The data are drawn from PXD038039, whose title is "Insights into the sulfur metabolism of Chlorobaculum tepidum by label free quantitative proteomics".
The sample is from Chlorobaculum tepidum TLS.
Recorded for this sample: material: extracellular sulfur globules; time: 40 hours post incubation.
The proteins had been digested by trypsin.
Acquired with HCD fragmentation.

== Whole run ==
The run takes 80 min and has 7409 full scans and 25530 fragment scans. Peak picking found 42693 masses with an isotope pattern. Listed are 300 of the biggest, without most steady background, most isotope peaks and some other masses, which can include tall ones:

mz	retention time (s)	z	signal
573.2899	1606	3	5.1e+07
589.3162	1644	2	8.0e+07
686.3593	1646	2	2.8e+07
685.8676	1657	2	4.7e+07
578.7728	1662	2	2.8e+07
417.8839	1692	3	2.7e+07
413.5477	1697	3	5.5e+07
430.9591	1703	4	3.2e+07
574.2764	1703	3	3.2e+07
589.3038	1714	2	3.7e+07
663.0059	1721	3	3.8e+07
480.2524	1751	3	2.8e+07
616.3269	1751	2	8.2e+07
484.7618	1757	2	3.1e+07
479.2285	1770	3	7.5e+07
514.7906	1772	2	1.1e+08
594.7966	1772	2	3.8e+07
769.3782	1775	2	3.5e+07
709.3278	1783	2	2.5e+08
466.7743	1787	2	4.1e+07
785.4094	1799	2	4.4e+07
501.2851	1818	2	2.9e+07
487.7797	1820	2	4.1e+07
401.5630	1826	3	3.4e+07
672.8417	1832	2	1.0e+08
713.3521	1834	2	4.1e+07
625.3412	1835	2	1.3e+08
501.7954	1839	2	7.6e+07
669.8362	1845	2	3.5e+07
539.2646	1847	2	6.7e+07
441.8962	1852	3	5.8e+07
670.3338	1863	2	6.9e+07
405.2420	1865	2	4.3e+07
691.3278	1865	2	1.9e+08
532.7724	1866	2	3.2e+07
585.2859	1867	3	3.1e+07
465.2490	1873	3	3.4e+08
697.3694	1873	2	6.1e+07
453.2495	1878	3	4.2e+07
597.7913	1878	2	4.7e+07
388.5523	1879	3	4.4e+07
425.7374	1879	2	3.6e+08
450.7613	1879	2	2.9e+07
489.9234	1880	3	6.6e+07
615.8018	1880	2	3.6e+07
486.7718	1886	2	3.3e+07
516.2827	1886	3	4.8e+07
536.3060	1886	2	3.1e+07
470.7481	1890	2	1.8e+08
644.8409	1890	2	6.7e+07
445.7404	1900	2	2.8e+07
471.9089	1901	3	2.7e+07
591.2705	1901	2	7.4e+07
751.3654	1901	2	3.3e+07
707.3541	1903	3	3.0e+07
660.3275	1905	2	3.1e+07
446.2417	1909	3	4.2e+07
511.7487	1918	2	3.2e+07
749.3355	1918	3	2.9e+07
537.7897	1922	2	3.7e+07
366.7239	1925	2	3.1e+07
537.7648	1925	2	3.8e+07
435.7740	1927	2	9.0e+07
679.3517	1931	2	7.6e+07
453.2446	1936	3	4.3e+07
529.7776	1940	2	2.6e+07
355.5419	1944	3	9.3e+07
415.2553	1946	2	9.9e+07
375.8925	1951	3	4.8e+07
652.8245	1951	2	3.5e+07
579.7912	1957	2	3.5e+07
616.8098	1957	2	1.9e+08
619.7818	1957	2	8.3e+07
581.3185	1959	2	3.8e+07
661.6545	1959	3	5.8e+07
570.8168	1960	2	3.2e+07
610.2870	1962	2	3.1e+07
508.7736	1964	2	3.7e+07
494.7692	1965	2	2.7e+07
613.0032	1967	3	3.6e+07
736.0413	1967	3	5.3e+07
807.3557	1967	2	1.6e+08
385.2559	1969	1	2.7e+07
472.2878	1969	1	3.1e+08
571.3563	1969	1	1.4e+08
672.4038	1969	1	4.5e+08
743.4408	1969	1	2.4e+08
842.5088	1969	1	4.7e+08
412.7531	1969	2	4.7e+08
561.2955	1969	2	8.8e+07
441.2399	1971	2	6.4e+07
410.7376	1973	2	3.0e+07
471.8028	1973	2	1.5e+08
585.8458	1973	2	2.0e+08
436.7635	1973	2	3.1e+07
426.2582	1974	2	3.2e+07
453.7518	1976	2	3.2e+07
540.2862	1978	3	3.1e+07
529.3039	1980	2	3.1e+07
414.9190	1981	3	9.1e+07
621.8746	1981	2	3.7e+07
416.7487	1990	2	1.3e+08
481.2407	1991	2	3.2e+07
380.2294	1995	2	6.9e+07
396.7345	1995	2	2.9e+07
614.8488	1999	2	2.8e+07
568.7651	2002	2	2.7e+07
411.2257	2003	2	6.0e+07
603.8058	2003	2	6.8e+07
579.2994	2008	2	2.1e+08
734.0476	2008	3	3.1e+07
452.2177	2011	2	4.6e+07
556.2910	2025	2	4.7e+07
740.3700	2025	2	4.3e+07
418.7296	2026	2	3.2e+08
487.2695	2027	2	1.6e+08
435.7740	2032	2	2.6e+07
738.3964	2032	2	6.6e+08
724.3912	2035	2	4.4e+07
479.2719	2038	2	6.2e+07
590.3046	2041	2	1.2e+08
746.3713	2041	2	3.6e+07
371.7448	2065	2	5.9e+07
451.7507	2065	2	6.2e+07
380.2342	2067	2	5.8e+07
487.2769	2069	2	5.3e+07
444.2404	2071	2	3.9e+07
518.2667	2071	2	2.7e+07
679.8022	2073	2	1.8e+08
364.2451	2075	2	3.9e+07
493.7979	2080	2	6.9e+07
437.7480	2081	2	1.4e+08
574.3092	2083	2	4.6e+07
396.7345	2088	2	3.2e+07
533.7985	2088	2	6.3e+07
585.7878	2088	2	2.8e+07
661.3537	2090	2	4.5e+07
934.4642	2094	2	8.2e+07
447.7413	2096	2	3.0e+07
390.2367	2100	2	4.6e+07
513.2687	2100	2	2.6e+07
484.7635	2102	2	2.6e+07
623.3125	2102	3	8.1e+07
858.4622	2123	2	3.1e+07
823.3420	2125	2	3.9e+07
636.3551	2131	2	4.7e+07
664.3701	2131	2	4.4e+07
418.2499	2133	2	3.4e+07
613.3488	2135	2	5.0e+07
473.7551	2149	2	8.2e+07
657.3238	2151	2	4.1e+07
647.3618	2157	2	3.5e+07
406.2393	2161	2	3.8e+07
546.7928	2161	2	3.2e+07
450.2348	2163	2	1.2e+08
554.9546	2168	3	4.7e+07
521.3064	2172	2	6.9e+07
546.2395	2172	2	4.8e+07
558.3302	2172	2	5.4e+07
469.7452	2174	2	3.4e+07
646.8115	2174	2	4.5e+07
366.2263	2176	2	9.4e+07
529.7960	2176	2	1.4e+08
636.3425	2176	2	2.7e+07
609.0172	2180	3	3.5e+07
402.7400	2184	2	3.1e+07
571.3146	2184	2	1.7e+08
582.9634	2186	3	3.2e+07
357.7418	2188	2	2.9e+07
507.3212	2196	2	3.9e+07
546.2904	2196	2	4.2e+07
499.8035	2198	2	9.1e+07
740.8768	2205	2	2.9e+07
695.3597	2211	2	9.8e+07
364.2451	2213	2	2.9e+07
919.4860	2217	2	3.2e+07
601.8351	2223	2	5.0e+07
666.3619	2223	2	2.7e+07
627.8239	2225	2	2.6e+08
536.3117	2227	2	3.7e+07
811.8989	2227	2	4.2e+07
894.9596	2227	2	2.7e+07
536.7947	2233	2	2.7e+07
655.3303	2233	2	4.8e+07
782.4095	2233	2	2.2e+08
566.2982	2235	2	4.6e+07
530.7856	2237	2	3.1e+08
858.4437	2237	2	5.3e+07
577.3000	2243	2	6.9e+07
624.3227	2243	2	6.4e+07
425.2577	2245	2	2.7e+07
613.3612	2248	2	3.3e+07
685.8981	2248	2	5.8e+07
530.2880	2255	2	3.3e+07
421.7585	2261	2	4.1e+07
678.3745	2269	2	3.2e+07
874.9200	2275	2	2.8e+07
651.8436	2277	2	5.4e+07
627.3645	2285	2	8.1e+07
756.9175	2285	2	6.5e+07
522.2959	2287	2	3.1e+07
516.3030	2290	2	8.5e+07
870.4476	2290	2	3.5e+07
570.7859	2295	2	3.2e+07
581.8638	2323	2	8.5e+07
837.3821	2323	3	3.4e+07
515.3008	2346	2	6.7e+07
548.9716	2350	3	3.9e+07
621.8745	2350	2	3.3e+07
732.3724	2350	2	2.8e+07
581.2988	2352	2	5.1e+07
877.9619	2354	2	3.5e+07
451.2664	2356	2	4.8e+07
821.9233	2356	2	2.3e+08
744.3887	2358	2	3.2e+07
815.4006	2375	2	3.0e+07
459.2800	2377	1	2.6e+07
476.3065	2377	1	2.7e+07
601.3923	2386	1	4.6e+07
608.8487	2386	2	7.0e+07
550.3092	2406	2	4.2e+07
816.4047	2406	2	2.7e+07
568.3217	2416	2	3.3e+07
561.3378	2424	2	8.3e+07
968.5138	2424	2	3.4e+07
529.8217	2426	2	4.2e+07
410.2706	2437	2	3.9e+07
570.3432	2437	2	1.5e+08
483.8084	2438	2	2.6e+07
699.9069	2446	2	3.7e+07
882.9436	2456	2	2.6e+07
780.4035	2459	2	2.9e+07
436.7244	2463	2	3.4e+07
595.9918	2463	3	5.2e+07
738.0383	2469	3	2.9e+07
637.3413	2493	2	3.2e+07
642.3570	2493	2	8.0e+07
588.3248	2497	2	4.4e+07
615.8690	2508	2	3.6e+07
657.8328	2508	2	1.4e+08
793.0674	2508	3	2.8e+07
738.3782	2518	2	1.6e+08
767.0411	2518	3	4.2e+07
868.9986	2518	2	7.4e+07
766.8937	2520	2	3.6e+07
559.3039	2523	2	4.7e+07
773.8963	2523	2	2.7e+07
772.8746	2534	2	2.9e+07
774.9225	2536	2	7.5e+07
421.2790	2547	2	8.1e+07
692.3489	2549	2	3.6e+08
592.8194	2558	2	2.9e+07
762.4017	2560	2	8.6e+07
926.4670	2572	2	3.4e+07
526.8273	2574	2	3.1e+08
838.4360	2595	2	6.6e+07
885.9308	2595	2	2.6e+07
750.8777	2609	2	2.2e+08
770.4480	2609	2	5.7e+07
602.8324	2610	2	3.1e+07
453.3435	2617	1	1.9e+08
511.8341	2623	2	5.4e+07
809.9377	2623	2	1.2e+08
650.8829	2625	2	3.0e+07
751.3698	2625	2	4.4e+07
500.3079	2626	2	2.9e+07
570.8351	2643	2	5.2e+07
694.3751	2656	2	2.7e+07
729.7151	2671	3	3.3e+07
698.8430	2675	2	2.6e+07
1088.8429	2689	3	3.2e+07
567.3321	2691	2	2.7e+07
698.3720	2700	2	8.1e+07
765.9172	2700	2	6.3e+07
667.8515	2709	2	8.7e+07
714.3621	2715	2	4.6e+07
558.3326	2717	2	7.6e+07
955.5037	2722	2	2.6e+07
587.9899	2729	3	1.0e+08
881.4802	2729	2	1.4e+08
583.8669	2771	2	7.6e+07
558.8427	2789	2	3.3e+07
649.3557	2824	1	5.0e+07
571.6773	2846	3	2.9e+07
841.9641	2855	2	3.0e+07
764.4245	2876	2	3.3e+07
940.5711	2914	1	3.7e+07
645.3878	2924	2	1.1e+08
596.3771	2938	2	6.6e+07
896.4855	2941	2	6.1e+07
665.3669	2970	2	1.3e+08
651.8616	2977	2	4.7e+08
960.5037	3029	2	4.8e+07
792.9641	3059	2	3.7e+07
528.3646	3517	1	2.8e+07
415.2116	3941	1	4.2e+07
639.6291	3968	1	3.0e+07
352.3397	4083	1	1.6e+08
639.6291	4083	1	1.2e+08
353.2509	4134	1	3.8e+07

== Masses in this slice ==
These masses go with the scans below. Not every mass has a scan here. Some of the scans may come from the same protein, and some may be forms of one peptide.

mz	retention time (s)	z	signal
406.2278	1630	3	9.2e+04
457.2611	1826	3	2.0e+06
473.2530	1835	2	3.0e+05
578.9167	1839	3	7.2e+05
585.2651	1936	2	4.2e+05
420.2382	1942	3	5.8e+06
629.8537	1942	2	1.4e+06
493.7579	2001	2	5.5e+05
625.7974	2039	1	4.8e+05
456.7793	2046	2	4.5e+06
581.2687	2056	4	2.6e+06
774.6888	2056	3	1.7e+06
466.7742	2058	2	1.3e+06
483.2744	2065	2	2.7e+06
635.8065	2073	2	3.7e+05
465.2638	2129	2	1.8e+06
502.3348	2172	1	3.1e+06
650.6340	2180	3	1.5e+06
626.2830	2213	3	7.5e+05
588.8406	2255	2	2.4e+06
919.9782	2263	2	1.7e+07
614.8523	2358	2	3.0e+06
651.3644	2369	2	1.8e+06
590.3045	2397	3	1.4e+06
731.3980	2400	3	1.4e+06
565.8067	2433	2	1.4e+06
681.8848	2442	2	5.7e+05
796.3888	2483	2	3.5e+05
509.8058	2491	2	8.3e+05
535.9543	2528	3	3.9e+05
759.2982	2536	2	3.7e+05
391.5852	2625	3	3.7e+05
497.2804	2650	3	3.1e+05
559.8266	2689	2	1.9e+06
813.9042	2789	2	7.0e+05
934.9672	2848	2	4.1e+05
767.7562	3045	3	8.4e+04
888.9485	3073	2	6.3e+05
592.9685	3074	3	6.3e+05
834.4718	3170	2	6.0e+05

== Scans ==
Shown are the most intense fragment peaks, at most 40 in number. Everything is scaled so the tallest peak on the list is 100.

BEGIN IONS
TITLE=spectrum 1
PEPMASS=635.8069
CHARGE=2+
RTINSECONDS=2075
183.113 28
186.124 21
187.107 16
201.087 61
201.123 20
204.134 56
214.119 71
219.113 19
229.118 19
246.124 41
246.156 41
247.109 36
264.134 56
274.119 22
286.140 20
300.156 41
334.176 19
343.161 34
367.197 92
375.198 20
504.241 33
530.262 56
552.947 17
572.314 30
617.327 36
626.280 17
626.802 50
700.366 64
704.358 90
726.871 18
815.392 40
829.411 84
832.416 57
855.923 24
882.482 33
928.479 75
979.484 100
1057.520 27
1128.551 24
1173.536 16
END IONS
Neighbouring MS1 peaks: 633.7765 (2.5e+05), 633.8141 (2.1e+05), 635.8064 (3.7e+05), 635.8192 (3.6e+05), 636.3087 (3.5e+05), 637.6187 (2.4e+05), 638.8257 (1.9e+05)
Explained peaks:
- 246.16: y2 +AR
- 375.20: y3 +E
- 504.24: y4 +E
- 617.33: y5 +I
- 704.36: y6 +S
- 832.42: y7 +Q
- 979.48: y8 +F
- 815.39: y7-NH3
- 274.12: b2-H2O
- 264.13: a2
- 626.80: parent-H2O²⁺
Peptide call: QYFQSIEEAR
P(correct): 99%

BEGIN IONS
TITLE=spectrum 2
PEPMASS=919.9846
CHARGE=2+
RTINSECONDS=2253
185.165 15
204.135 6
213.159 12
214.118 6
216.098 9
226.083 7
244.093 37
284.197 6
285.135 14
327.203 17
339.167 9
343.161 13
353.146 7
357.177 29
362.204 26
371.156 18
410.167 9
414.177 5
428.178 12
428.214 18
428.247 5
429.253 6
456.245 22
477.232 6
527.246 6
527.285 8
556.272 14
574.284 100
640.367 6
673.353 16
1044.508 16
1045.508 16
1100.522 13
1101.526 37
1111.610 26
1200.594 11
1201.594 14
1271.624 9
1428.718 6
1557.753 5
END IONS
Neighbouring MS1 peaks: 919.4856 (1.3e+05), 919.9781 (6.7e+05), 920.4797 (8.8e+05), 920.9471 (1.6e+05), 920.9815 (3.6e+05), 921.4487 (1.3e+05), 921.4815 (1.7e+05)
Explained peaks: no ion series assigned
Peptide call: not identified

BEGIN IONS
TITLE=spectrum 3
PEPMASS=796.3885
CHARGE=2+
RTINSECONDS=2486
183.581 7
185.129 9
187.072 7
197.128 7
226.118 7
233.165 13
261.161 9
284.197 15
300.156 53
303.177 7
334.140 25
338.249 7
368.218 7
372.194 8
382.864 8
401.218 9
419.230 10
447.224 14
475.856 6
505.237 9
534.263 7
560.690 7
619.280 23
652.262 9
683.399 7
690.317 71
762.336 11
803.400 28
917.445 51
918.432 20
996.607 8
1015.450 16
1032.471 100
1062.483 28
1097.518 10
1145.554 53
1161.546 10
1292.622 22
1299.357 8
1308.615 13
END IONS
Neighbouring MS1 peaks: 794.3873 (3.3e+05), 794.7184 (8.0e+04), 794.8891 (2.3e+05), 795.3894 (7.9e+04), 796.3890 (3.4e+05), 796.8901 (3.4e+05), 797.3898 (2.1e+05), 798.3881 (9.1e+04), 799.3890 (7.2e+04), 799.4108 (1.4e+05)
Explained peaks:
- 505.24: y4
- 619.28: y5 +N
- 690.32: y6 +A
- 803.40: y7 +L
- 917.45: y8 +N
- 1032.47: y9 +D
- 1145.55: y10 +I
- 1292.62: y11 +F
- 300.16: b3 +LGE
- 447.22: b4 +F
- 1015.45: y9-NH3
- 419.23: a4
- 185.13: internal-LA
- 187.07: internal-GE
- 233.17: internal-FI-CO
- 261.16: internal-FI
- 334.14: internal-GEF
Peptide call: LGEFIDNLANENSR
P(correct): 99%

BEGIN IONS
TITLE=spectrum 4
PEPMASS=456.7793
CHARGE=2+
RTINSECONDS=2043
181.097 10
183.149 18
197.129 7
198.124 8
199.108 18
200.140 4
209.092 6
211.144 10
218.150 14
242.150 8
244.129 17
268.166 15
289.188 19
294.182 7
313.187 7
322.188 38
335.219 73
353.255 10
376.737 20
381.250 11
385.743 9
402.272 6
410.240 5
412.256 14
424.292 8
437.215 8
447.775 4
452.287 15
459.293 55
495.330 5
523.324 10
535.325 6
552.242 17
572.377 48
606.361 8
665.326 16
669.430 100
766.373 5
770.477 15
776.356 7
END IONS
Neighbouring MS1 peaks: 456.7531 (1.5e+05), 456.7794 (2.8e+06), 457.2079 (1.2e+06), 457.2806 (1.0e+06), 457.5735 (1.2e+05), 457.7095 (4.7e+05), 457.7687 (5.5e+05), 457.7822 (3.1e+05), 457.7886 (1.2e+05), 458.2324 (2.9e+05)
Explained peaks:
- 218.15: y2 +AK
- 289.19: y3 +A
- 402.27: y4 +L
- 459.29: y5 +G
- 572.38: y6 +L
- 669.43: y7 +P
- 335.22: y7²⁺
- 770.48: y8 +T
- 385.74: y8²⁺
- 244.13: b3 +AAT
- 200.14: y2-H2O
- 376.74: y8-H2O²⁺
- 412.26: y9-H2O²⁺
- 606.36: b7-H2O
- 447.78: parent-H2O²⁺
- 181.10: internal-TP-H2O
- 183.15: internal-PL-CO
- 199.11: internal-TP
- 211.14: internal-PL
- 242.15: internal-GLA
- 268.17: internal-PLG
- 313.19: internal-GLAA
- 381.25: internal-PLGL
- 452.29: internal-PLGLA
- 523.32: internal-PLGLAA
Peptide call: AATPLGLAAK
P(correct): 99%

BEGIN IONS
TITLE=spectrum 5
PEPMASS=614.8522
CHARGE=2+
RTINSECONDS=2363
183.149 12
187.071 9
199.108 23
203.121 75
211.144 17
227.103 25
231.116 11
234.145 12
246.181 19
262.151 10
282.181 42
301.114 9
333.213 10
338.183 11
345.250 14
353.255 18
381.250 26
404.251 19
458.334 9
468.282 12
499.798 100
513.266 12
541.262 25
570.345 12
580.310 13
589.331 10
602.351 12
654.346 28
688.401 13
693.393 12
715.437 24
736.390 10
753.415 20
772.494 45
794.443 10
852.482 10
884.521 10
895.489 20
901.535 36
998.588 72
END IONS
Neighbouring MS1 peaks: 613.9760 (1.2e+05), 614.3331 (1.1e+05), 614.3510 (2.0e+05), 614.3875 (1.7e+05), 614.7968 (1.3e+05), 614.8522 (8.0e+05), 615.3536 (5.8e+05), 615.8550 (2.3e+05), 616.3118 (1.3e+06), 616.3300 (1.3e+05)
Explained peaks:
- 246.18: y2 +VK
- 345.25: y3 +V
- 458.33: y4 +I
- 772.49: y7 +SNL
- 901.54: y8 +E
- 998.59: y9 +P
- 499.80: y9²⁺
- 231.12: b2 +VM
- 203.12: a2
- 199.11: internal-PE-CO
- 227.10: internal-PE
- 541.26: internal-PESNL
- 654.35: internal-PESNLI
Peptide call: VMPESNLIVVK
P(correct): 99%

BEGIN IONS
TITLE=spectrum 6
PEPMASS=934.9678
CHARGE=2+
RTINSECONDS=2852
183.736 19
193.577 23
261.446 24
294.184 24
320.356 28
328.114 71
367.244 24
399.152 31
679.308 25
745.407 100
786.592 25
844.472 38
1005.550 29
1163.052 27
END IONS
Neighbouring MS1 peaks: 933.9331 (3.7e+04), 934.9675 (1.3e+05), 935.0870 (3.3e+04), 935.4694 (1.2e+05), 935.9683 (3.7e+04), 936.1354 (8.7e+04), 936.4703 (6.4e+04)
Explained peaks:
- 745.41: y7
- 844.47: y8 +V
- 328.11: internal-PDD
- 399.15: internal-PDDA
Peptide call: [Gln->pyro-Glu]-QPFPDDASIAVPTESLAK
P(correct): 60%
Runners-up: none of these 40%

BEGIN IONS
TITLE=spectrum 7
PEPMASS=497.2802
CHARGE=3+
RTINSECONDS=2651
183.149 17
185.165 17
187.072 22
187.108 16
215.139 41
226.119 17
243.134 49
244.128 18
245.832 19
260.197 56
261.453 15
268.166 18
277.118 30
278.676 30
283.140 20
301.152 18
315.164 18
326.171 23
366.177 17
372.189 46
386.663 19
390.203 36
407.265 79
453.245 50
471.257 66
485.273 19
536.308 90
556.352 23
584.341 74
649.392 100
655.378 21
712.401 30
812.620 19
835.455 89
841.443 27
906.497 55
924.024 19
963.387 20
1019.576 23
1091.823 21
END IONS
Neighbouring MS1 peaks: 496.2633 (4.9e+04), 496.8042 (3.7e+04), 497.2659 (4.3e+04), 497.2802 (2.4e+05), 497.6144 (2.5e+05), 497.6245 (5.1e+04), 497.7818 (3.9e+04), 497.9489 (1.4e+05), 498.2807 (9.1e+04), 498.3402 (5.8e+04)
Explained peaks:
- 260.20: y2 +LK
- 407.27: y3 +F
- 536.31: y4 +E
- 649.39: y5 +L
- 835.46: y7 +GE
- 906.50: y8 +A
- 1019.58: y9 +L
- 372.19: b4
- 471.26: b5 +V
- 584.34: b6 +L
- 655.38: b7 +A
- 712.40: b8 +G
- 841.44: b9 +E
- 453.25: b5-H2O
- 187.07: internal-GE
- 215.14: internal-EL-CO
- 243.13: internal-EL
- 244.13: internal-DK
- 277.12: internal-EF
- 301.15: internal-GDK
- 390.20: internal-LEF
Peptide call: AGDKVLAGELEFLK
P(correct): 99%

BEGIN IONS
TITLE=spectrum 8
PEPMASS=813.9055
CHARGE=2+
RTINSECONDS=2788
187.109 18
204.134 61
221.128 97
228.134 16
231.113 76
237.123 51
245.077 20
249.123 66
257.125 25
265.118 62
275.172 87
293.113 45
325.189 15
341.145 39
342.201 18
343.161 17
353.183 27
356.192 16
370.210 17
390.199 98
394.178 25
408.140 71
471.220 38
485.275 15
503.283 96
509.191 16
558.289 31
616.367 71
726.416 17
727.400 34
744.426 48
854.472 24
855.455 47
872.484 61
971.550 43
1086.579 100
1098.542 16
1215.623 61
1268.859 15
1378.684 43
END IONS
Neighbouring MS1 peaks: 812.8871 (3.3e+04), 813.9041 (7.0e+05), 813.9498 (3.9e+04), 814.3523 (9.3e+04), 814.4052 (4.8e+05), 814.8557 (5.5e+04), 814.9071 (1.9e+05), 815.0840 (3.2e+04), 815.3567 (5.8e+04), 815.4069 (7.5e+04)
Explained peaks:
- 204.13: y2 +GK
- 275.17: y3 +A
- 390.20: y4 +D
- 503.28: y5 +L
- 616.37: y6 +I
- 744.43: y7 +Q
- 872.48: y8 +Q
- 971.55: y9 +V
- 1086.58: y10 +D
- 1215.62: y11 +E
- 1378.68: y12 +Y
- 249.12: b2 +FT
- 187.11: y2-NH3
- 485.28: y5-H2O
- 726.42: y7-H2O
- 727.40: y7-NH3
- 854.47: y8-H2O
- 855.46: y8-NH3
- 231.11: b2-H2O
- 394.18: b3-H2O
- 221.13: a2
- 228.13: internal-VQ
- 237.12: internal-TY-CO
- 245.08: internal-ED
- 257.13: internal-QQ
- 265.12: internal-TY
- 293.11: internal-YE
- 342.20: internal-ILD
- 343.16: internal-DVQ
- 356.19: internal-VQQ
- 370.21: internal-QQI
- 408.14: internal-YED
- 471.22: internal-DVQQ
- 509.19: internal-TYED
Peptide call: FTYEDVQQILDAGK
P(correct): 99%

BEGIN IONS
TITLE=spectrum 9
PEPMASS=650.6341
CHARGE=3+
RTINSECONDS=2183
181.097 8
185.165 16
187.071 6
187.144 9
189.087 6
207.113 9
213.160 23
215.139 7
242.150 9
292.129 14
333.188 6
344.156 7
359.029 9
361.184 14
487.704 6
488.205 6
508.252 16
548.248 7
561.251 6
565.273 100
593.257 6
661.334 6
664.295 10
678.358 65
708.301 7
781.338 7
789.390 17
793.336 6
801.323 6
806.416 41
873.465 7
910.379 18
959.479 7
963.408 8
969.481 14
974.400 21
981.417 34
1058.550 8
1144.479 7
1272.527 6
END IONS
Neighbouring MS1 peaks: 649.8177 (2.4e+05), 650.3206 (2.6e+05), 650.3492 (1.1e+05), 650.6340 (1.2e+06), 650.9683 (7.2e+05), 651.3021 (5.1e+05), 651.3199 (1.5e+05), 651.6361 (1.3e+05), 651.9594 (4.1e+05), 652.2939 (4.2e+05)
Explained peaks:
- 361.18: y3 +GER
- 181.10: y3²⁺
- 508.25: y4 +F
- 565.27: y5 +G
- 678.36: y6 +L
- 806.42: y7 +Q
- 969.48: y8 +Y
- 189.09: b2 +ST
- 561.25: b5 +EKD
- 781.34: b7 +GY
- 910.38: b8 +E
- 981.42: b9 +A
- 1144.48: b10 +Y
- 344.16: y3-NH3
- 548.25: y5-NH3
- 661.33: y6-NH3
- 789.39: y7-NH3
- 963.41: b9-H2O
- 187.07: internal-GE
- 242.15: internal-QL
- 292.13: internal-YQ
Peptide call: STEKDGYEAYQLGFGER
P(correct): 99%

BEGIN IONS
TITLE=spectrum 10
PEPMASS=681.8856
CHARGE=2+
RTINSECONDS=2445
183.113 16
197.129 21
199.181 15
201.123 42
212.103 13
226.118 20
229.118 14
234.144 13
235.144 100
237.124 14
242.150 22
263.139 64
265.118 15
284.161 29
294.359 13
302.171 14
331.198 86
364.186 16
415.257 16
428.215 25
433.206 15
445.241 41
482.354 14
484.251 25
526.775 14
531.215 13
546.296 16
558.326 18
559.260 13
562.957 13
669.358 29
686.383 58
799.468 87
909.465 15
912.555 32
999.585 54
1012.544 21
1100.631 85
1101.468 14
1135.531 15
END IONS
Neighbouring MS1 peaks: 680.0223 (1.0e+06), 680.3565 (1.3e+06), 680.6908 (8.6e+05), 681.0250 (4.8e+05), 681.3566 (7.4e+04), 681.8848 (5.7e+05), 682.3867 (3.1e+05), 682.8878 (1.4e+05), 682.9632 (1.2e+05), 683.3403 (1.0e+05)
Explained peaks:
- 234.14: y2 +SK
- 331.20: y3 +P
- 445.24: y4 +N
- 558.33: y5 +L
- 686.38: y6 +Q
- 799.47: y7 +I
- 912.56: y8 +L
- 999.59: y9 +S
- 1100.63: y10 +T
- 263.14: b2 +VY
- 364.19: b3 +T
- 428.22: y4-NH3
- 669.36: y6-NH3
- 433.21: b4-H2O
- 546.30: b5-H2O
- 235.14: a2
- 183.11: internal-SL-H2O
- 201.12: internal-SL
- 212.10: internal-NP
- 237.12: internal-YT-CO
- 242.15: internal-IQ
- 265.12: internal-YT
- 284.16: internal-TSL-H2O
- 302.17: internal-TSL
- 415.26: internal-TSLI
Peptide call: VYTSLIQLNPSK
P(correct): 99%

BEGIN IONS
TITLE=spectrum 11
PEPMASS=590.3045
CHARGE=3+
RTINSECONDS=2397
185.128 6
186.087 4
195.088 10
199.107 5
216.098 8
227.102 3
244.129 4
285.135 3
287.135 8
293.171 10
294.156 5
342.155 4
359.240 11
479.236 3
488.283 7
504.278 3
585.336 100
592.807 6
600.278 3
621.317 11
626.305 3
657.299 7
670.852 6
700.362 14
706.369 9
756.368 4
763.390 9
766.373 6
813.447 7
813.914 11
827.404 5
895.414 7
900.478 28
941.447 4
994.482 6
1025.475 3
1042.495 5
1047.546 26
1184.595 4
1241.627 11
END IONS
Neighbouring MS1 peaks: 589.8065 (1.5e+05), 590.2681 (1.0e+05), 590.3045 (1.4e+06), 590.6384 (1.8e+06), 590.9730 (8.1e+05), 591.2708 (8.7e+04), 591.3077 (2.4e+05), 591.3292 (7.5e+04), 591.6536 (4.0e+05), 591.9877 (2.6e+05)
Explained peaks:
- 359.24: y3 +ALR
- 488.28: y4 +E
- 585.34: y5 +P
- 293.17: y5²⁺
- 700.36: y6 +D
- 813.45: y7 +I
- 900.48: y8 +S
- 1047.55: y9 +F
- 1184.60: y10 +H
- 592.81: y10²⁺
- 1241.63: y11 +G
- 621.32: y11²⁺
- 670.85: y12²⁺ +V
- 706.37: y13²⁺ +A
- 763.39: y14²⁺ +N
- 813.91: y15²⁺ +T
- 244.13: b3 +AAT
- 186.09: internal-NA
- 195.09: internal-GH
- 199.11: internal-PE-CO
- 216.10: internal-TN
- 227.10: internal-PE
- 285.14: internal-HF
- 287.14: internal-ATN
- 294.16: internal-VGH
- 342.16: internal-GHF
Peptide call: AATNAVGHFSIDPEALR
P(correct): 99%
Probable co-eluting peptide: ALVEFDESIR, charge 2, m/z 589.81; its peaks: b2 185.13, y4 504.28, y6 766.37, y7 895.41, y8 994.48

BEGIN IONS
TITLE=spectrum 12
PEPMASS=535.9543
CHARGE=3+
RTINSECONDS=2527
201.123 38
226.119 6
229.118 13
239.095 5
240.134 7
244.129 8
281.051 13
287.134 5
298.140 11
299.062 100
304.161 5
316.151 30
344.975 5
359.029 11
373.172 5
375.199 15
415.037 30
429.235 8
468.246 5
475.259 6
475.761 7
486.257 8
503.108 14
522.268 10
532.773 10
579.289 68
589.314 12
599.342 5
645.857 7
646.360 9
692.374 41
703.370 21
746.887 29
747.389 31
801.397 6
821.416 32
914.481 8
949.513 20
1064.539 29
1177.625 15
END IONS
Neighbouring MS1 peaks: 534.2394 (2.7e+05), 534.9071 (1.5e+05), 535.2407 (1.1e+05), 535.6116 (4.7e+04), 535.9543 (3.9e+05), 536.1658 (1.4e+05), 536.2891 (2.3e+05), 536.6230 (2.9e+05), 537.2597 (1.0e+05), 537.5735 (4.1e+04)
Explained peaks: no ion series assigned
Peptide call: unknown

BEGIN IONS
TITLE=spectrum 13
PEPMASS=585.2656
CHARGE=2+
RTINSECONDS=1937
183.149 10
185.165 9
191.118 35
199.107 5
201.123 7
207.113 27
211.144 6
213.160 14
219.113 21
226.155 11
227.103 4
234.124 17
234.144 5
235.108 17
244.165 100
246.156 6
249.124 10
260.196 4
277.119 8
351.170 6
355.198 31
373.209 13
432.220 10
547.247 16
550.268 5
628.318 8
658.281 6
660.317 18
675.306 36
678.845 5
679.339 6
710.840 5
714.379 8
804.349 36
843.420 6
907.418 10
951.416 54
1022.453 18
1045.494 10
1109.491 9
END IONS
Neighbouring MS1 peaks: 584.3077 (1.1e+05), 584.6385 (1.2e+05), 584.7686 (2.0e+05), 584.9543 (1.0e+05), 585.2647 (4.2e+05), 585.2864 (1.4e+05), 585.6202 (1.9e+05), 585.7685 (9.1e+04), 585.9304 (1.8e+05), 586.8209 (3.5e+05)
Explained peaks:
- 432.22: y3 +QER
- 547.25: y4 +D
- 675.31: y5 +Q
- 804.35: y6 +E
- 951.42: y7 +F
- 1022.45: y8 +A
- 219.11: b2 +FA
- 658.28: y5-NH3
- 191.12: a2
Peptide call: FAFEQDQER
P(correct): 99%

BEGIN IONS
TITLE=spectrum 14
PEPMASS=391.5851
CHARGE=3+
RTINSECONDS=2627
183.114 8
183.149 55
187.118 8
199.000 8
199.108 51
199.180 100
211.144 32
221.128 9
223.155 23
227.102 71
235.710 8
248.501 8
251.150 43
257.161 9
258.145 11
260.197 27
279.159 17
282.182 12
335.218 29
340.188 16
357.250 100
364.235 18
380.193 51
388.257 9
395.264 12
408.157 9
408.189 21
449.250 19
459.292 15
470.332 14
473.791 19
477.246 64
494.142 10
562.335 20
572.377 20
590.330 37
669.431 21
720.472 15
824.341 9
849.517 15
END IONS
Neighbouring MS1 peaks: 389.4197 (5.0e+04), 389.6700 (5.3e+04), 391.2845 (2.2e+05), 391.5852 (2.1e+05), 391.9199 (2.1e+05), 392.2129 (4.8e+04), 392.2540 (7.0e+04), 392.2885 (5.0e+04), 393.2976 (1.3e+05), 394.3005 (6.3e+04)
Explained peaks:
- 260.20: y2 +LK
- 357.25: y3 +P
- 470.33: y4 +I
- 720.47: y6 +IH
- 849.52: y7 +E
- 473.79: y8²⁺ +P
- 199.18: a2
- 340.19: internal-LPE
- 364.24: internal-IHI
- 380.19: internal-EIH
- 477.25: internal-PEIH
- 590.33: internal-PEIHI
Peptide call: ILPEIHIPLK
P(correct): 99%

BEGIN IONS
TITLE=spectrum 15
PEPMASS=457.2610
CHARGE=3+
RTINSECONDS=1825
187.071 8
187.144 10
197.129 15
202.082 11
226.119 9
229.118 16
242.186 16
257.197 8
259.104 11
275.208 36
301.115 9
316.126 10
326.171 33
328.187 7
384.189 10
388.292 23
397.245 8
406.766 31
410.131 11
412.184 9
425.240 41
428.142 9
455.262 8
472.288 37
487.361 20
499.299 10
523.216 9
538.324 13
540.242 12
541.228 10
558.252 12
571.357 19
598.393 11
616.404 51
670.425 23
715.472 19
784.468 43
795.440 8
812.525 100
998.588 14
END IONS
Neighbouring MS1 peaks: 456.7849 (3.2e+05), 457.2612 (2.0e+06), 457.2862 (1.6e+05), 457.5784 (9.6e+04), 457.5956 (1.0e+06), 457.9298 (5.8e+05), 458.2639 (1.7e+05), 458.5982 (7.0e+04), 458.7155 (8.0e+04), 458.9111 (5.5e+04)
Explained peaks:
- 275.21: y2 +KK
- 388.29: y3 +I
- 487.36: y4 +V
- 616.40: y5 +E
- 715.47: y6 +V
- 812.53: y7 +P
- 406.77: y7²⁺
- 998.59: y9 +GE
- 558.25: b6
- 257.20: y2-H2O
- 598.39: y5-H2O
- 412.18: b5-NH3
- 540.24: b6-H2O
- 541.23: b6-NH3
- 187.07: internal-GE
- 197.13: internal-PV
- 202.08: internal-SN
- 229.12: internal-VE
- 242.19: internal-IK
- 259.10: internal-GSN
- 301.12: internal-NGE
- 316.13: internal-GSNG
- 326.17: internal-EPV
- 328.19: internal-VEV
- 425.24: internal-PVEV
- 538.32: internal-PVEVI
Peptide call: LGSNGEPVEVIKK
P(correct): 99%

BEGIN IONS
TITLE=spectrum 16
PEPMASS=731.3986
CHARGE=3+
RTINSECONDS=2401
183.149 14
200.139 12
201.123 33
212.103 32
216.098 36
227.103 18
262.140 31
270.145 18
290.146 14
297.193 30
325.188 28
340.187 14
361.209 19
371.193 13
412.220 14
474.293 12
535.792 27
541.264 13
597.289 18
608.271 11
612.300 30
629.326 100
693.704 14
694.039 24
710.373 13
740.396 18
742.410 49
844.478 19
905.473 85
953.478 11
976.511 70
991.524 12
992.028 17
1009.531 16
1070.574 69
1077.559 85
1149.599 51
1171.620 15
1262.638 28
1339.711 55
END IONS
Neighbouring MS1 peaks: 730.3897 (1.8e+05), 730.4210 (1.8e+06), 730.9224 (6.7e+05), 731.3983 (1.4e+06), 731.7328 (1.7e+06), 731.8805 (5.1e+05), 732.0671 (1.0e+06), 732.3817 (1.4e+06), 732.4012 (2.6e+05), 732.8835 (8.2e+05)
Explained peaks: no ion series assigned
Peptide call: unassigned
A peptide near this m/z would explain some peaks: SLGQTAYLPLEDR, charge 2, m/z 731.88; its peaks: b2 201.12, y2 290.15, y5 629.33, y6 742.41, y7 905.47, y8 976.51, y9 1077.56, y11 1262.64

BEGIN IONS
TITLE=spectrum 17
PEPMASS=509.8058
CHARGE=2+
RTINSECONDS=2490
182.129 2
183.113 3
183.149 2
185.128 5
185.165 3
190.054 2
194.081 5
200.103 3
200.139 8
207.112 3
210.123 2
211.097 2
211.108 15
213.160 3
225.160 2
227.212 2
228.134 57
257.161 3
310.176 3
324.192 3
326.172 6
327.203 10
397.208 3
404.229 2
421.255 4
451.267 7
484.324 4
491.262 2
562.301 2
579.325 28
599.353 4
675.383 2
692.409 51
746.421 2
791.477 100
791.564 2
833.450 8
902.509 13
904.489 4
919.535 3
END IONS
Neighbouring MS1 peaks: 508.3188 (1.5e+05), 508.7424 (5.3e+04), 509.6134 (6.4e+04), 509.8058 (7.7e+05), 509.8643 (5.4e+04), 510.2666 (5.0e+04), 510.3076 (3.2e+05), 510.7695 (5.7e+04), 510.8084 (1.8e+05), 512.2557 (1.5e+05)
Explained peaks:
- 421.26: y3 +FVR
- 579.33: y5 +AS
- 692.41: y6 +L
- 791.48: y7 +V
- 919.54: y8 +Q
- 228.13: b2 +VQ
- 327.20: b3 +V
- 257.16: y2-NH3
- 404.23: y3-NH3
- 491.26: y4-NH3
- 562.30: y5-NH3
- 675.38: y6-NH3
- 902.51: y8-NH3
- 451.27: y8-H2O²⁺
- 210.12: b2-H2O
- 211.11: b2-NH3
- 310.18: b3-NH3
- 200.14: a2
- 185.13: internal-LA
- 185.17: internal-VL-CO
- 213.16: internal-VL
Peptide call: VQVLASFVR
P(correct): 99%

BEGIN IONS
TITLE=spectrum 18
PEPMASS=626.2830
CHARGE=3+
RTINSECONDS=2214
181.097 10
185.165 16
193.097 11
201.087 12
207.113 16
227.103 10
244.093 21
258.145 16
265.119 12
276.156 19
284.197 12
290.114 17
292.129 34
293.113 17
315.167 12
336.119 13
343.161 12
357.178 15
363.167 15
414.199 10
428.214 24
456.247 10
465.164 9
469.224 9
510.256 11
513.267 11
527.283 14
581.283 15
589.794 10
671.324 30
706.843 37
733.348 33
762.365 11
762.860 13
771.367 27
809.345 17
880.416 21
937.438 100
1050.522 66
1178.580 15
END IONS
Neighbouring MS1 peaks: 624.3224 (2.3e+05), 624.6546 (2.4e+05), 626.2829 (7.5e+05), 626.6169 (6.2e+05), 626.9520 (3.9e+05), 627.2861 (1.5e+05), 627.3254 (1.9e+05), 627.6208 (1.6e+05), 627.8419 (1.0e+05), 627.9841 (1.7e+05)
Explained peaks:
- 276.16: y2 +EK
- 733.35: y6
- 880.42: y7 +F
- 937.44: y8 +G
- 469.22: y8²⁺
- 1050.52: y9 +L
- 1178.58: y10 +Q
- 589.79: y10²⁺
- 671.32: y11²⁺ +Y
- 706.84: y12²⁺ +A
- 771.37: y13²⁺ +E
- 336.12: b3 +DGY
- 465.16: b4 +E
- 258.15: y2-H2O
- 581.28: y10-NH3²⁺
- 762.37: y13-H2O²⁺
- 201.09: internal-EA
- 265.12: internal-YE-CO
- 292.13: internal-YQ
- 293.11: internal-YE
- 363.17: internal-AYQ
- 762.86: y13-H2O²⁺+i
Peptide call: DGYEAYQLGFGERDEK
P(correct): 99%

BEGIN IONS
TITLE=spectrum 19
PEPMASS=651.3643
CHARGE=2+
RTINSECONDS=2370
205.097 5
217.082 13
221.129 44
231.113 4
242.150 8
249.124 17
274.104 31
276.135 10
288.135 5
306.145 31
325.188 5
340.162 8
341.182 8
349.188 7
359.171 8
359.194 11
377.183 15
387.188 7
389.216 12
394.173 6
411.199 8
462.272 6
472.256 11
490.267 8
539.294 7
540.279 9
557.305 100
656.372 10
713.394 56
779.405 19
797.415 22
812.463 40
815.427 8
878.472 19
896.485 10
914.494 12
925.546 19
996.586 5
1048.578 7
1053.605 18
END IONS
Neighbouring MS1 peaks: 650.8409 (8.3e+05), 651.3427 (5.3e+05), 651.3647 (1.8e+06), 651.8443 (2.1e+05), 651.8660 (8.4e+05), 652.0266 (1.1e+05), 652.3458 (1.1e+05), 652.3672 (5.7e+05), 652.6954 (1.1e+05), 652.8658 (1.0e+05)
Explained peaks: no ion series assigned
Peptide call: unassigned

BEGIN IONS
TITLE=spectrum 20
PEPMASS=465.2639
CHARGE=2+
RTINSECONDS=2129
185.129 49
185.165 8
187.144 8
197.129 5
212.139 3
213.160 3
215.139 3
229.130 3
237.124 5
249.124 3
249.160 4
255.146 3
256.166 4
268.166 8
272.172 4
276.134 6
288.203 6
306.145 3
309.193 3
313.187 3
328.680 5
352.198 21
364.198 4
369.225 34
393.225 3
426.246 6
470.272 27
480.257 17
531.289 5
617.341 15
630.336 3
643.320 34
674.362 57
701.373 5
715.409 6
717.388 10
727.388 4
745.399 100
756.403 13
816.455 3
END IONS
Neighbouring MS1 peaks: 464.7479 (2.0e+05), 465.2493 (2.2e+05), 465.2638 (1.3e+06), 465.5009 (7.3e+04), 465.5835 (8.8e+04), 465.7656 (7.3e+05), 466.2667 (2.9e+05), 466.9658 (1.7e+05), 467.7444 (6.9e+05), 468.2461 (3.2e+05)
Explained peaks:
- 272.17: y2 +PR
- 369.23: y3 +P
- 470.27: y4 +T
- 617.34: y5 +F
- 674.36: y6 +G
- 745.40: y7 +A
- 185.13: b2 +AL
- 256.17: b3 +A
- 313.19: b4 +G
- 255.15: y2-NH3
- 352.20: y3-NH3
- 328.68: y6-H2O²⁺
- 727.39: y7-H2O
- 364.20: y7-H2O²⁺
- 249.12: internal-FT
- 276.13: internal-AGF
- 306.15: internal-GFT
Peptide call: ALAGFTPPR
P(correct): 99%

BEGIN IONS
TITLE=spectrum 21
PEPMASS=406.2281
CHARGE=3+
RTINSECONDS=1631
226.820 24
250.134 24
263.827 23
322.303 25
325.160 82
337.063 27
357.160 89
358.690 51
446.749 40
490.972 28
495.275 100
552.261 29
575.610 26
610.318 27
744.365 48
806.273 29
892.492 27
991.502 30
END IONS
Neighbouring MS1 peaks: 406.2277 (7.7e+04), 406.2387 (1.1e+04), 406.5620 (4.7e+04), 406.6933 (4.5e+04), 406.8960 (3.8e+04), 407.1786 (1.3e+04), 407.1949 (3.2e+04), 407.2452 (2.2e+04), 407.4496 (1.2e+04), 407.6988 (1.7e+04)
Explained peaks:
- 610.32: y5
- 892.49: y8 +GPK
- 446.75: y8²⁺
- 495.28: y9²⁺ +P
Peptide call: GAVPGPKNSYVK
P(correct): 90%

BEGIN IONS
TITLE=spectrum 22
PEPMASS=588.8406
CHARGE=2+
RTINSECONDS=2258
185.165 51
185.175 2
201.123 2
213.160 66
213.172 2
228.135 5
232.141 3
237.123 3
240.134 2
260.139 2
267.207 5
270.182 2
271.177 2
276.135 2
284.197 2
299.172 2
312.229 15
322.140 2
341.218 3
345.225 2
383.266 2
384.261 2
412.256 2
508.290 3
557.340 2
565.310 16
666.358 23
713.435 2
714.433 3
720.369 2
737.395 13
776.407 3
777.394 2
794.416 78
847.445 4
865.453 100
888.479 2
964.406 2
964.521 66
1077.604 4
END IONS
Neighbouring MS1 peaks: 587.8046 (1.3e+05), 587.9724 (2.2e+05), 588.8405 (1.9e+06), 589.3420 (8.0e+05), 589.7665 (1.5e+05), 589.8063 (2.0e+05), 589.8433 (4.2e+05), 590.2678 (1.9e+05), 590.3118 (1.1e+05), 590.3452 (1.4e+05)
Explained peaks:
- 232.14: y2 +GR
- 345.23: y3 +L
- 508.29: y4 +Y
- 565.31: y5 +G
- 666.36: y6 +T
- 737.40: y7 +A
- 794.42: y8 +G
- 865.45: y9 +A
- 964.52: y10 +V
- 1077.60: y11 +L
- 213.16: b2 +VL
- 312.23: b3 +V
- 383.27: b4 +A
- 720.37: y7-NH3
- 776.41: y8-H2O
- 777.39: y8-NH3
- 847.45: y9-H2O
- 185.17: a2
- 228.14: internal-VAG
- 284.20: internal-LVA
- 299.17: internal-VAGA
- 322.14: internal-TGY
- 341.22: internal-LVAG
Peptide call: VLVAGATGYLGR
P(correct): 99%

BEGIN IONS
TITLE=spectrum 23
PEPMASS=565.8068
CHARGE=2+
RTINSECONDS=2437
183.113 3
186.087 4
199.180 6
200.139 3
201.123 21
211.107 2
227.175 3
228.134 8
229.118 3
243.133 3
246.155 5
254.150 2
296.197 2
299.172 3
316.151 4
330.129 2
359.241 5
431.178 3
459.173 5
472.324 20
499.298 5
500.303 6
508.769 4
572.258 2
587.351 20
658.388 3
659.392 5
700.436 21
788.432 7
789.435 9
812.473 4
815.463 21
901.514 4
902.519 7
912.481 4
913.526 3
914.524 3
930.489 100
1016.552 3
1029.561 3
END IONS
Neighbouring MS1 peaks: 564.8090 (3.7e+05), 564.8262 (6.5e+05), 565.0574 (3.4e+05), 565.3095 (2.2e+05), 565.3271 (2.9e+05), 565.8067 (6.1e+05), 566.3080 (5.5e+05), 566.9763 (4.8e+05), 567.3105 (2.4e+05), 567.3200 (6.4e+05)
Explained peaks:
- 246.16: y2 +AR
- 359.24: y3 +L
- 472.32: y4 +L
- 587.35: y5 +D
- 700.44: y6 +I
- 815.46: y7 +D
- 930.49: y8 +D
- 1029.56: y9 +V
- 201.12: b2 +TV
- 316.15: b3 +D
- 431.18: b4 +D
- 912.48: y8-H2O
- 183.11: b2-H2O
- 199.18: internal-LL-CO
- 227.18: internal-LL
- 229.12: internal-DI
- 330.13: internal-VDD
- 459.17: internal-DDID
Peptide call: TVDDIDLLAR
P(correct): 99%

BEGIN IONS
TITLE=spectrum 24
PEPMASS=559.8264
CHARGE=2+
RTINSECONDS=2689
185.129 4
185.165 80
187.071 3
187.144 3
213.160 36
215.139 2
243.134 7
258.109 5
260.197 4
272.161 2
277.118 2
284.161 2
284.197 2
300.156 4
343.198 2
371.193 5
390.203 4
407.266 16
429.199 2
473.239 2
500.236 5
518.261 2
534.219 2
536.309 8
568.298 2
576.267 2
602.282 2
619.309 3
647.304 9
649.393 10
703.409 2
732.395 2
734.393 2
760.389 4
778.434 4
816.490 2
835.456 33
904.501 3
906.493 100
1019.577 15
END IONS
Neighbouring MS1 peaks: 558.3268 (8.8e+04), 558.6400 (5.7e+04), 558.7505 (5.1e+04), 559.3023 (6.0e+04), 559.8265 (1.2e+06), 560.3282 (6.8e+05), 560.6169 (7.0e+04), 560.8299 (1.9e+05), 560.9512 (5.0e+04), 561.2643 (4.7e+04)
Relative to scan 7, the neutral mass is about 371.18 Da lighter. Shared peaks include scan 7's y2, y3, y4, y5, y7, y8 and y9. Moved by the same mass: scan 7's b6 to 213.16 (b2 here), b7 to 284.20 (b3 here).
Explained peaks:
- 260.20: y2 +LK
- 407.27: y3 +F
- 536.31: y4 +E
- 649.39: y5 +L
- 778.43: y6 +E
- 835.46: y7 +G
- 906.49: y8 +A
- 1019.58: y9 +L
- 213.16: b2 +VL
- 284.20: b3 +A
- 185.17: a2
- 185.13: internal-LA
- 187.07: internal-GE
- 215.14: internal-EL-CO
- 243.13: internal-EL
- 258.11: internal-AGE
- 277.12: internal-EF
- 300.16: internal-GEL
- 371.19: internal-LAGE
- 390.20: internal-LEF
- 429.20: internal-GELE
Peptide call: VLAGELEFLK
P(correct): 99%

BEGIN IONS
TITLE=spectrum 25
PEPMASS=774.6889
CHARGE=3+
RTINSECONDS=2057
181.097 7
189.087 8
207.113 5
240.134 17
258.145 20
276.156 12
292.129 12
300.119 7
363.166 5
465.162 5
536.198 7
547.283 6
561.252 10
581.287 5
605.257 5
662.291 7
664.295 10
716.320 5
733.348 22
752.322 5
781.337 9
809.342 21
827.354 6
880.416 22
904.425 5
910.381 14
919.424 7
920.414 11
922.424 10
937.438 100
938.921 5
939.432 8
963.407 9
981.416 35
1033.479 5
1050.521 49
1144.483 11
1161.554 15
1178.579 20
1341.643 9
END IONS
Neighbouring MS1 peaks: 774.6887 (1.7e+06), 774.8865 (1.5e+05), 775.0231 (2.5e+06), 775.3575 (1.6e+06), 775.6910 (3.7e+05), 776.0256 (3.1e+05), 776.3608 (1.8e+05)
Compared with scan 9, this peptide measures about 372.16 Da heavier. Recurring here: scan 9's b2, b5, b7, b8, b9 and b10. Shifted by that mass: that scan's y3 to 733.35 (y6 here), y4 to 880.42 (y7 here), y5 to 937.44 (y8 here), y6 to 1050.52 (y9 here), y7 to 1178.58 (y10 here).
Explained peaks:
- 276.16: y2 +EK
- 547.28: y4 +RD
- 733.35: y6 +GE
- 880.42: y7 +F
- 937.44: y8 +G
- 1050.52: y9 +L
- 1178.58: y10 +Q
- 1341.64: y11 +Y
- 938.92: y16²⁺
- 189.09: b2 +ST
- 561.25: b5 +EKD
- 781.34: b7 +GY
- 910.38: b8 +E
- 981.42: b9 +A
- 1144.48: b10 +Y
- 258.15: y2-H2O
- 716.32: y6-NH3
- 919.42: y8-H2O
- 920.41: y8-NH3
- 1161.55: y10-NH3
- 300.12: b3-H2O
- 963.41: b9-H2O
- 292.13: internal-YQ
- 363.17: internal-AYQ
- 465.16: internal-DGYE
Peptide call: STEKDGYEAYQLGFGERDEK
P(correct): 99%

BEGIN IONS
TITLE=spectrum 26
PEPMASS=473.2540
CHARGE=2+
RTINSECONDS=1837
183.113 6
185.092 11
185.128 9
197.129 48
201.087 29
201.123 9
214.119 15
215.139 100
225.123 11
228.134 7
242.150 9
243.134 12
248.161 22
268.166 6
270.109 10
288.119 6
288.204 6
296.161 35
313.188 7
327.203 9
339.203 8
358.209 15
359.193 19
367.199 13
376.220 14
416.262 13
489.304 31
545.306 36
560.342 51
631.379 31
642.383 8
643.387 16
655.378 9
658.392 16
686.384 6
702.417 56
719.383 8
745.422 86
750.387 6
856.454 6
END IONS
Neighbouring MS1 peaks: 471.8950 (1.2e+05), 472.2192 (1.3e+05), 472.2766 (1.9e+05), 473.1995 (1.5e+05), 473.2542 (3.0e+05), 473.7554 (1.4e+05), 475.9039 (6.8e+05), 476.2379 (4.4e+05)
Explained peaks:
- 288.20: y2 +LR
- 416.26: y3 +Q
- 545.31: y4 +E
- 658.39: y5 +L
- 745.42: y6 +S
- 201.09: b2 +AE
- 288.12: b3 +S
- 856.45: y7-H2O
- 270.11: b3-H2O
Peptide call: AESLEQLR
P(correct): 99%
Probable co-eluting peptide: EIAAALQTK, charge 2, m/z 472.77; its peaks: b2 243.13, y2 248.16, y3 376.22, y4 489.30, y5 560.34, y6 631.38, y7 702.42

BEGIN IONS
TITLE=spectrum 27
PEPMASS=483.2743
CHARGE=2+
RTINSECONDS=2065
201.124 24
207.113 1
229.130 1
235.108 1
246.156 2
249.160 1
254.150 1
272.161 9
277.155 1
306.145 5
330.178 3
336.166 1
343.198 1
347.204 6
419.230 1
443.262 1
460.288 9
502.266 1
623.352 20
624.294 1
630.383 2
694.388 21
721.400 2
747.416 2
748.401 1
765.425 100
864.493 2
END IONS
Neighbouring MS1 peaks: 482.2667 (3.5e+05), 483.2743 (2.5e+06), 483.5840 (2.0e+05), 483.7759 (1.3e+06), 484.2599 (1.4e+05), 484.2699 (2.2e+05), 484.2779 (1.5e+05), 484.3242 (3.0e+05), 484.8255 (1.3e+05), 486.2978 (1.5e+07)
Explained peaks:
- 246.16: y2 +AR
- 347.20: y3 +T
- 460.29: y4 +L
- 623.35: y5 +Y
- 694.39: y6 +A
- 765.43: y7 +A
- 864.49: y8 +V
- 201.12: b2 +TV
- 272.16: b3 +A
- 343.20: b4 +A
- 229.13: y2-NH3
- 330.18: y3-NH3
- 443.26: y4-NH3
- 747.42: y7-H2O
- 748.40: y7-NH3
- 254.15: b3-H2O
- 207.11: internal-AY-CO
- 235.11: internal-AY
- 249.16: internal-YL-CO
- 277.16: internal-YL
- 306.15: internal-AAY
- 419.23: internal-AAYL
Peptide call: TVAAYLTAR
P(correct): 99%

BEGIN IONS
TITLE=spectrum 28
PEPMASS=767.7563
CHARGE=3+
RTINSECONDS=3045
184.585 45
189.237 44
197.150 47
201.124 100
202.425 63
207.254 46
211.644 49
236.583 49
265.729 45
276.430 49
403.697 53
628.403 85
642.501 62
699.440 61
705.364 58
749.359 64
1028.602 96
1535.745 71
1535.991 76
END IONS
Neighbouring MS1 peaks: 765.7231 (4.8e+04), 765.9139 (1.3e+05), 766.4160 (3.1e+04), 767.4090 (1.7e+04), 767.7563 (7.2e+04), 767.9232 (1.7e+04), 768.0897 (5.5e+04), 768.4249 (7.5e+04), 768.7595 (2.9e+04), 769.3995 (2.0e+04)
Explained peaks:
- 628.40: y6
- 699.44: y7 +A
- 1028.60: y10 +TDI
- 201.12: b2 +SL
Peptide call: SLTELSLSSNQITDIAPLASLK
P(correct): 60%
Runners-up: none of these 40%

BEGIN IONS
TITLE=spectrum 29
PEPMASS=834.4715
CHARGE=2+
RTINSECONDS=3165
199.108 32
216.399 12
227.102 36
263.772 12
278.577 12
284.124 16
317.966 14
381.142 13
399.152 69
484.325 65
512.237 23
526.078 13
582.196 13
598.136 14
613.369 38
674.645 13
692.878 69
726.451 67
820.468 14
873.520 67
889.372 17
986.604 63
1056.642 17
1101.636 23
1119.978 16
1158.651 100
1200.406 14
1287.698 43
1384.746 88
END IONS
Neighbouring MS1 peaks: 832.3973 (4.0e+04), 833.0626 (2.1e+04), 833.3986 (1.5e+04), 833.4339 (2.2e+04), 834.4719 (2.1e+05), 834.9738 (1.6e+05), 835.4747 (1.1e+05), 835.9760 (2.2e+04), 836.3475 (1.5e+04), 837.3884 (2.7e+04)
Explained peaks:
- 484.33: y4
- 613.37: y5 +E
- 726.45: y6 +L
- 873.52: y7 +F
- 986.60: y8 +L
- 1101.64: y9 +D
- 1158.65: y10 +G
- 1287.70: y11 +E
- 1384.75: y12 +P
- 692.88: y12²⁺
- 199.11: internal-PE-CO
- 227.10: internal-PE
- 284.12: internal-PEG
- 399.15: internal-PEGD
- 512.24: internal-PEGDL
Peptide call: IGLPEGDLFLEPVLR
P(correct): 99%

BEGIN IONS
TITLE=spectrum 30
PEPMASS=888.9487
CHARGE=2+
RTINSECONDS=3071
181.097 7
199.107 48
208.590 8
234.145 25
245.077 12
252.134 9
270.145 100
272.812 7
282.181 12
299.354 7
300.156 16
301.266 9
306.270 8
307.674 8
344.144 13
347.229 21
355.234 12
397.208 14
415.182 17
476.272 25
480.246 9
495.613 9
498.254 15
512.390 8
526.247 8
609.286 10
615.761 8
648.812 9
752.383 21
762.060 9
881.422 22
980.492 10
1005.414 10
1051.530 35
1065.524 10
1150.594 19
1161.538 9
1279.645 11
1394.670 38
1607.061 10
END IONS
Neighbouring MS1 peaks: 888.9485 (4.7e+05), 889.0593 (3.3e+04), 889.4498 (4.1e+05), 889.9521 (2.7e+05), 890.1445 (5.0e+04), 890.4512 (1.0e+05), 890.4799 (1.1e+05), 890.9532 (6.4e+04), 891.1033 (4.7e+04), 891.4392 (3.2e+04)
Explained peaks:
- 234.15: y2 +SK
- 347.23: y3 +L
- 476.27: y4 +E
- 752.38: y6 +FE
- 881.42: y7 +E
- 980.49: y8 +V
- 1051.53: y9 +A
- 1150.59: y10 +V
- 1279.65: y11 +E
- 1394.67: y12 +D
- 199.11: b2 +TP
- 270.15: b3 +A
- 498.25: b5 +ID
- 181.10: b2-H2O
- 252.13: b3-H2O
- 480.25: b5-H2O
- 609.29: b6-H2O
- 245.08: internal-DE
- 282.18: internal-PAI
- 300.16: internal-AID
- 344.14: internal-DEV
- 397.21: internal-PAID
- 415.18: internal-DEVA
- 526.25: internal-PAIDE
Peptide call: TPAIDEVAVEFEELSK
P(correct): 99%

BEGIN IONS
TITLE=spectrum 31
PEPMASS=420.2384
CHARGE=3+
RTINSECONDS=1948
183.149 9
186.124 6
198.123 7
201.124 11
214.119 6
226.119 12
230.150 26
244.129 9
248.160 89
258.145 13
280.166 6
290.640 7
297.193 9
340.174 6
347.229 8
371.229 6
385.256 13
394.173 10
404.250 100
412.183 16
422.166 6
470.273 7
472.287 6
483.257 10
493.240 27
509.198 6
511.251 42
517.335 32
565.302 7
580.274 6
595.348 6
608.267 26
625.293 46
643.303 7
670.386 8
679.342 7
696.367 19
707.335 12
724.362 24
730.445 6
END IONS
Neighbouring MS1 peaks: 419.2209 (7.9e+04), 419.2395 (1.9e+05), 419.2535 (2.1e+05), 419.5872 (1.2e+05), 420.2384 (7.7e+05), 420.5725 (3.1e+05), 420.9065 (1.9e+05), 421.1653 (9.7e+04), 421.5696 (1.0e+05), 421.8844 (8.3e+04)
Explained peaks:
- 248.16: y2 +TK
- 347.23: y3 +V
- 404.25: y4 +G
- 517.34: y5 +L
- 730.45: y7 +NV
- 643.30: b6
- 230.15: y2-H2O
- 412.18: b4-H2O
- 511.25: b5-H2O
- 625.29: b6-H2O
- 724.36: b7-H2O
- 186.12: internal-VN-CO
- 201.12: internal-VT
- 214.12: internal-VN
- 244.13: internal-DK
- 258.15: internal-GVT
- 371.23: internal-LGVT
Peptide call: EGDKVNVLGVTK
P(correct): 99%

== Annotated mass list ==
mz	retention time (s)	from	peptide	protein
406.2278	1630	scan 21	GAVPGPKNSYVK	rplC
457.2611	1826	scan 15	LGSNGEPVEVIKK	rnr
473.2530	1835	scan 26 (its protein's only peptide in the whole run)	AESLEQLR	kdsB (rests on one peptide)
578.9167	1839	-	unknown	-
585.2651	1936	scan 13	FAFEQDQER	Mg-protoporphyrin IX chelatase (Q8KFA6)
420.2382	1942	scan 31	EGDKVNVLGVTK	rplC
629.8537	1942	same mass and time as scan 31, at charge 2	EGDKVNVLGVTK	rplC
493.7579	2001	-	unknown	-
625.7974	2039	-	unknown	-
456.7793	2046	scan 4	AATPLGLAAK	adk
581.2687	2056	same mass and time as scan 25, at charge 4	STEKDGYEAYQLGFGERDEK	rplC
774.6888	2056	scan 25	STEKDGYEAYQLGFGERDEK	rplC
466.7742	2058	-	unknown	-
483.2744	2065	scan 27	TVAAYLTAR	rnr
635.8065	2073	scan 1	QYFQSIEEAR	non-specific serine/threonine protein kinase (Q8KC98)
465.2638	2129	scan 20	ALAGFTPPR	Uncharacterized protein (Q8KCR7)
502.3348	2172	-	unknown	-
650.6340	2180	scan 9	STEKDGYEAYQLGFGER	rplC
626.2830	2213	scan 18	DGYEAYQLGFGERDEK	rplC
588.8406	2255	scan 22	VLVAGATGYLGR	NAD(P)-binding domain-containing protein (Q8KF49)
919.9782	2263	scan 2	unknown	-
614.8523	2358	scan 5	VMPESNLIVVK	rplC
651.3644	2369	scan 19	unknown	-
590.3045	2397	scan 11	AATNAVGHFSIDPEALR	Proline iminopeptidase, putative (Q8KFZ3)
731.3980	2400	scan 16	unknown	-
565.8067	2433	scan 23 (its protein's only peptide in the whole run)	TVDDIDLLAR	EntD/Gsp/HetI/Sfp family protein (Q8KAG6) (rests on one peptide)
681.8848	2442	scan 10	VYTSLIQLNPSK	Uncharacterized protein (Q8KCR7)
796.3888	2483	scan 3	LGEFIDNLANENSR	non-specific serine/threonine protein kinase (Q8KC98)
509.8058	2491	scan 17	VQVLASFVR	rnr
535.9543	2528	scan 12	unknown	-
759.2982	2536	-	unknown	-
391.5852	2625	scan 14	ILPEIHIPLK	rnr
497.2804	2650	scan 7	AGDKVLAGELEFLK	rnr
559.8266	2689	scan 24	VLAGELEFLK	rnr
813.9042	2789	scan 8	FTYEDVQQILDAGK	rnr
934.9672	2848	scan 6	[Gln->pyro-Glu]-QPFPDDASIAVPTESLAK (uncertain)	Uncharacterized protein (Q8KCR7), if the peptide is right
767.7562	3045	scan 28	SLTELSLSSNQITDIAPLASLK (uncertain)	non-specific serine/threonine protein kinase (Q8KC98), if the peptide is right
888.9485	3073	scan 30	TPAIDEVAVEFEELSK	Uncharacterized protein (Q8KCR7)
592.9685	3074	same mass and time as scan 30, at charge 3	TPAIDEVAVEFEELSK	Uncharacterized protein (Q8KCR7)
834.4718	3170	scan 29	IGLPEGDLFLEPVLR	ATPase AAA-type core domain-containing protein (Q8KDQ2)

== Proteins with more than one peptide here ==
- Scans 1 and 3: 2 peptides of non-specific serine/threonine protein kinase (CT1526, Q8KC98). These scans cover residues 432-441 and 1045-1058 of its 1102 residues. Scan 28 may belong here too.
- Scans 5, 9, 18, 21, 25 and 31: 6 peptides of Large ribosomal subunit protein uL3 (rplC, Q8KAH2). These scans cover residues 39-58, 104-115 and 181-203 of its 209 residues.
- Scans 7, 8, 14, 15, 17, 24 and 27: 7 peptides of Ribonuclease R (rnr, Q8KF23). These scans cover residues 162-171, 178-191, 371-384, 422-434, 453-461 and 485-493 of its 720 residues.
- Scans 10, 20 and 30: 3 peptides of Uncharacterized protein (CT1346, Q8KCR7). These scans cover residues 95-119 and 165-176 of its 191 residues. Scan 6 may belong here too.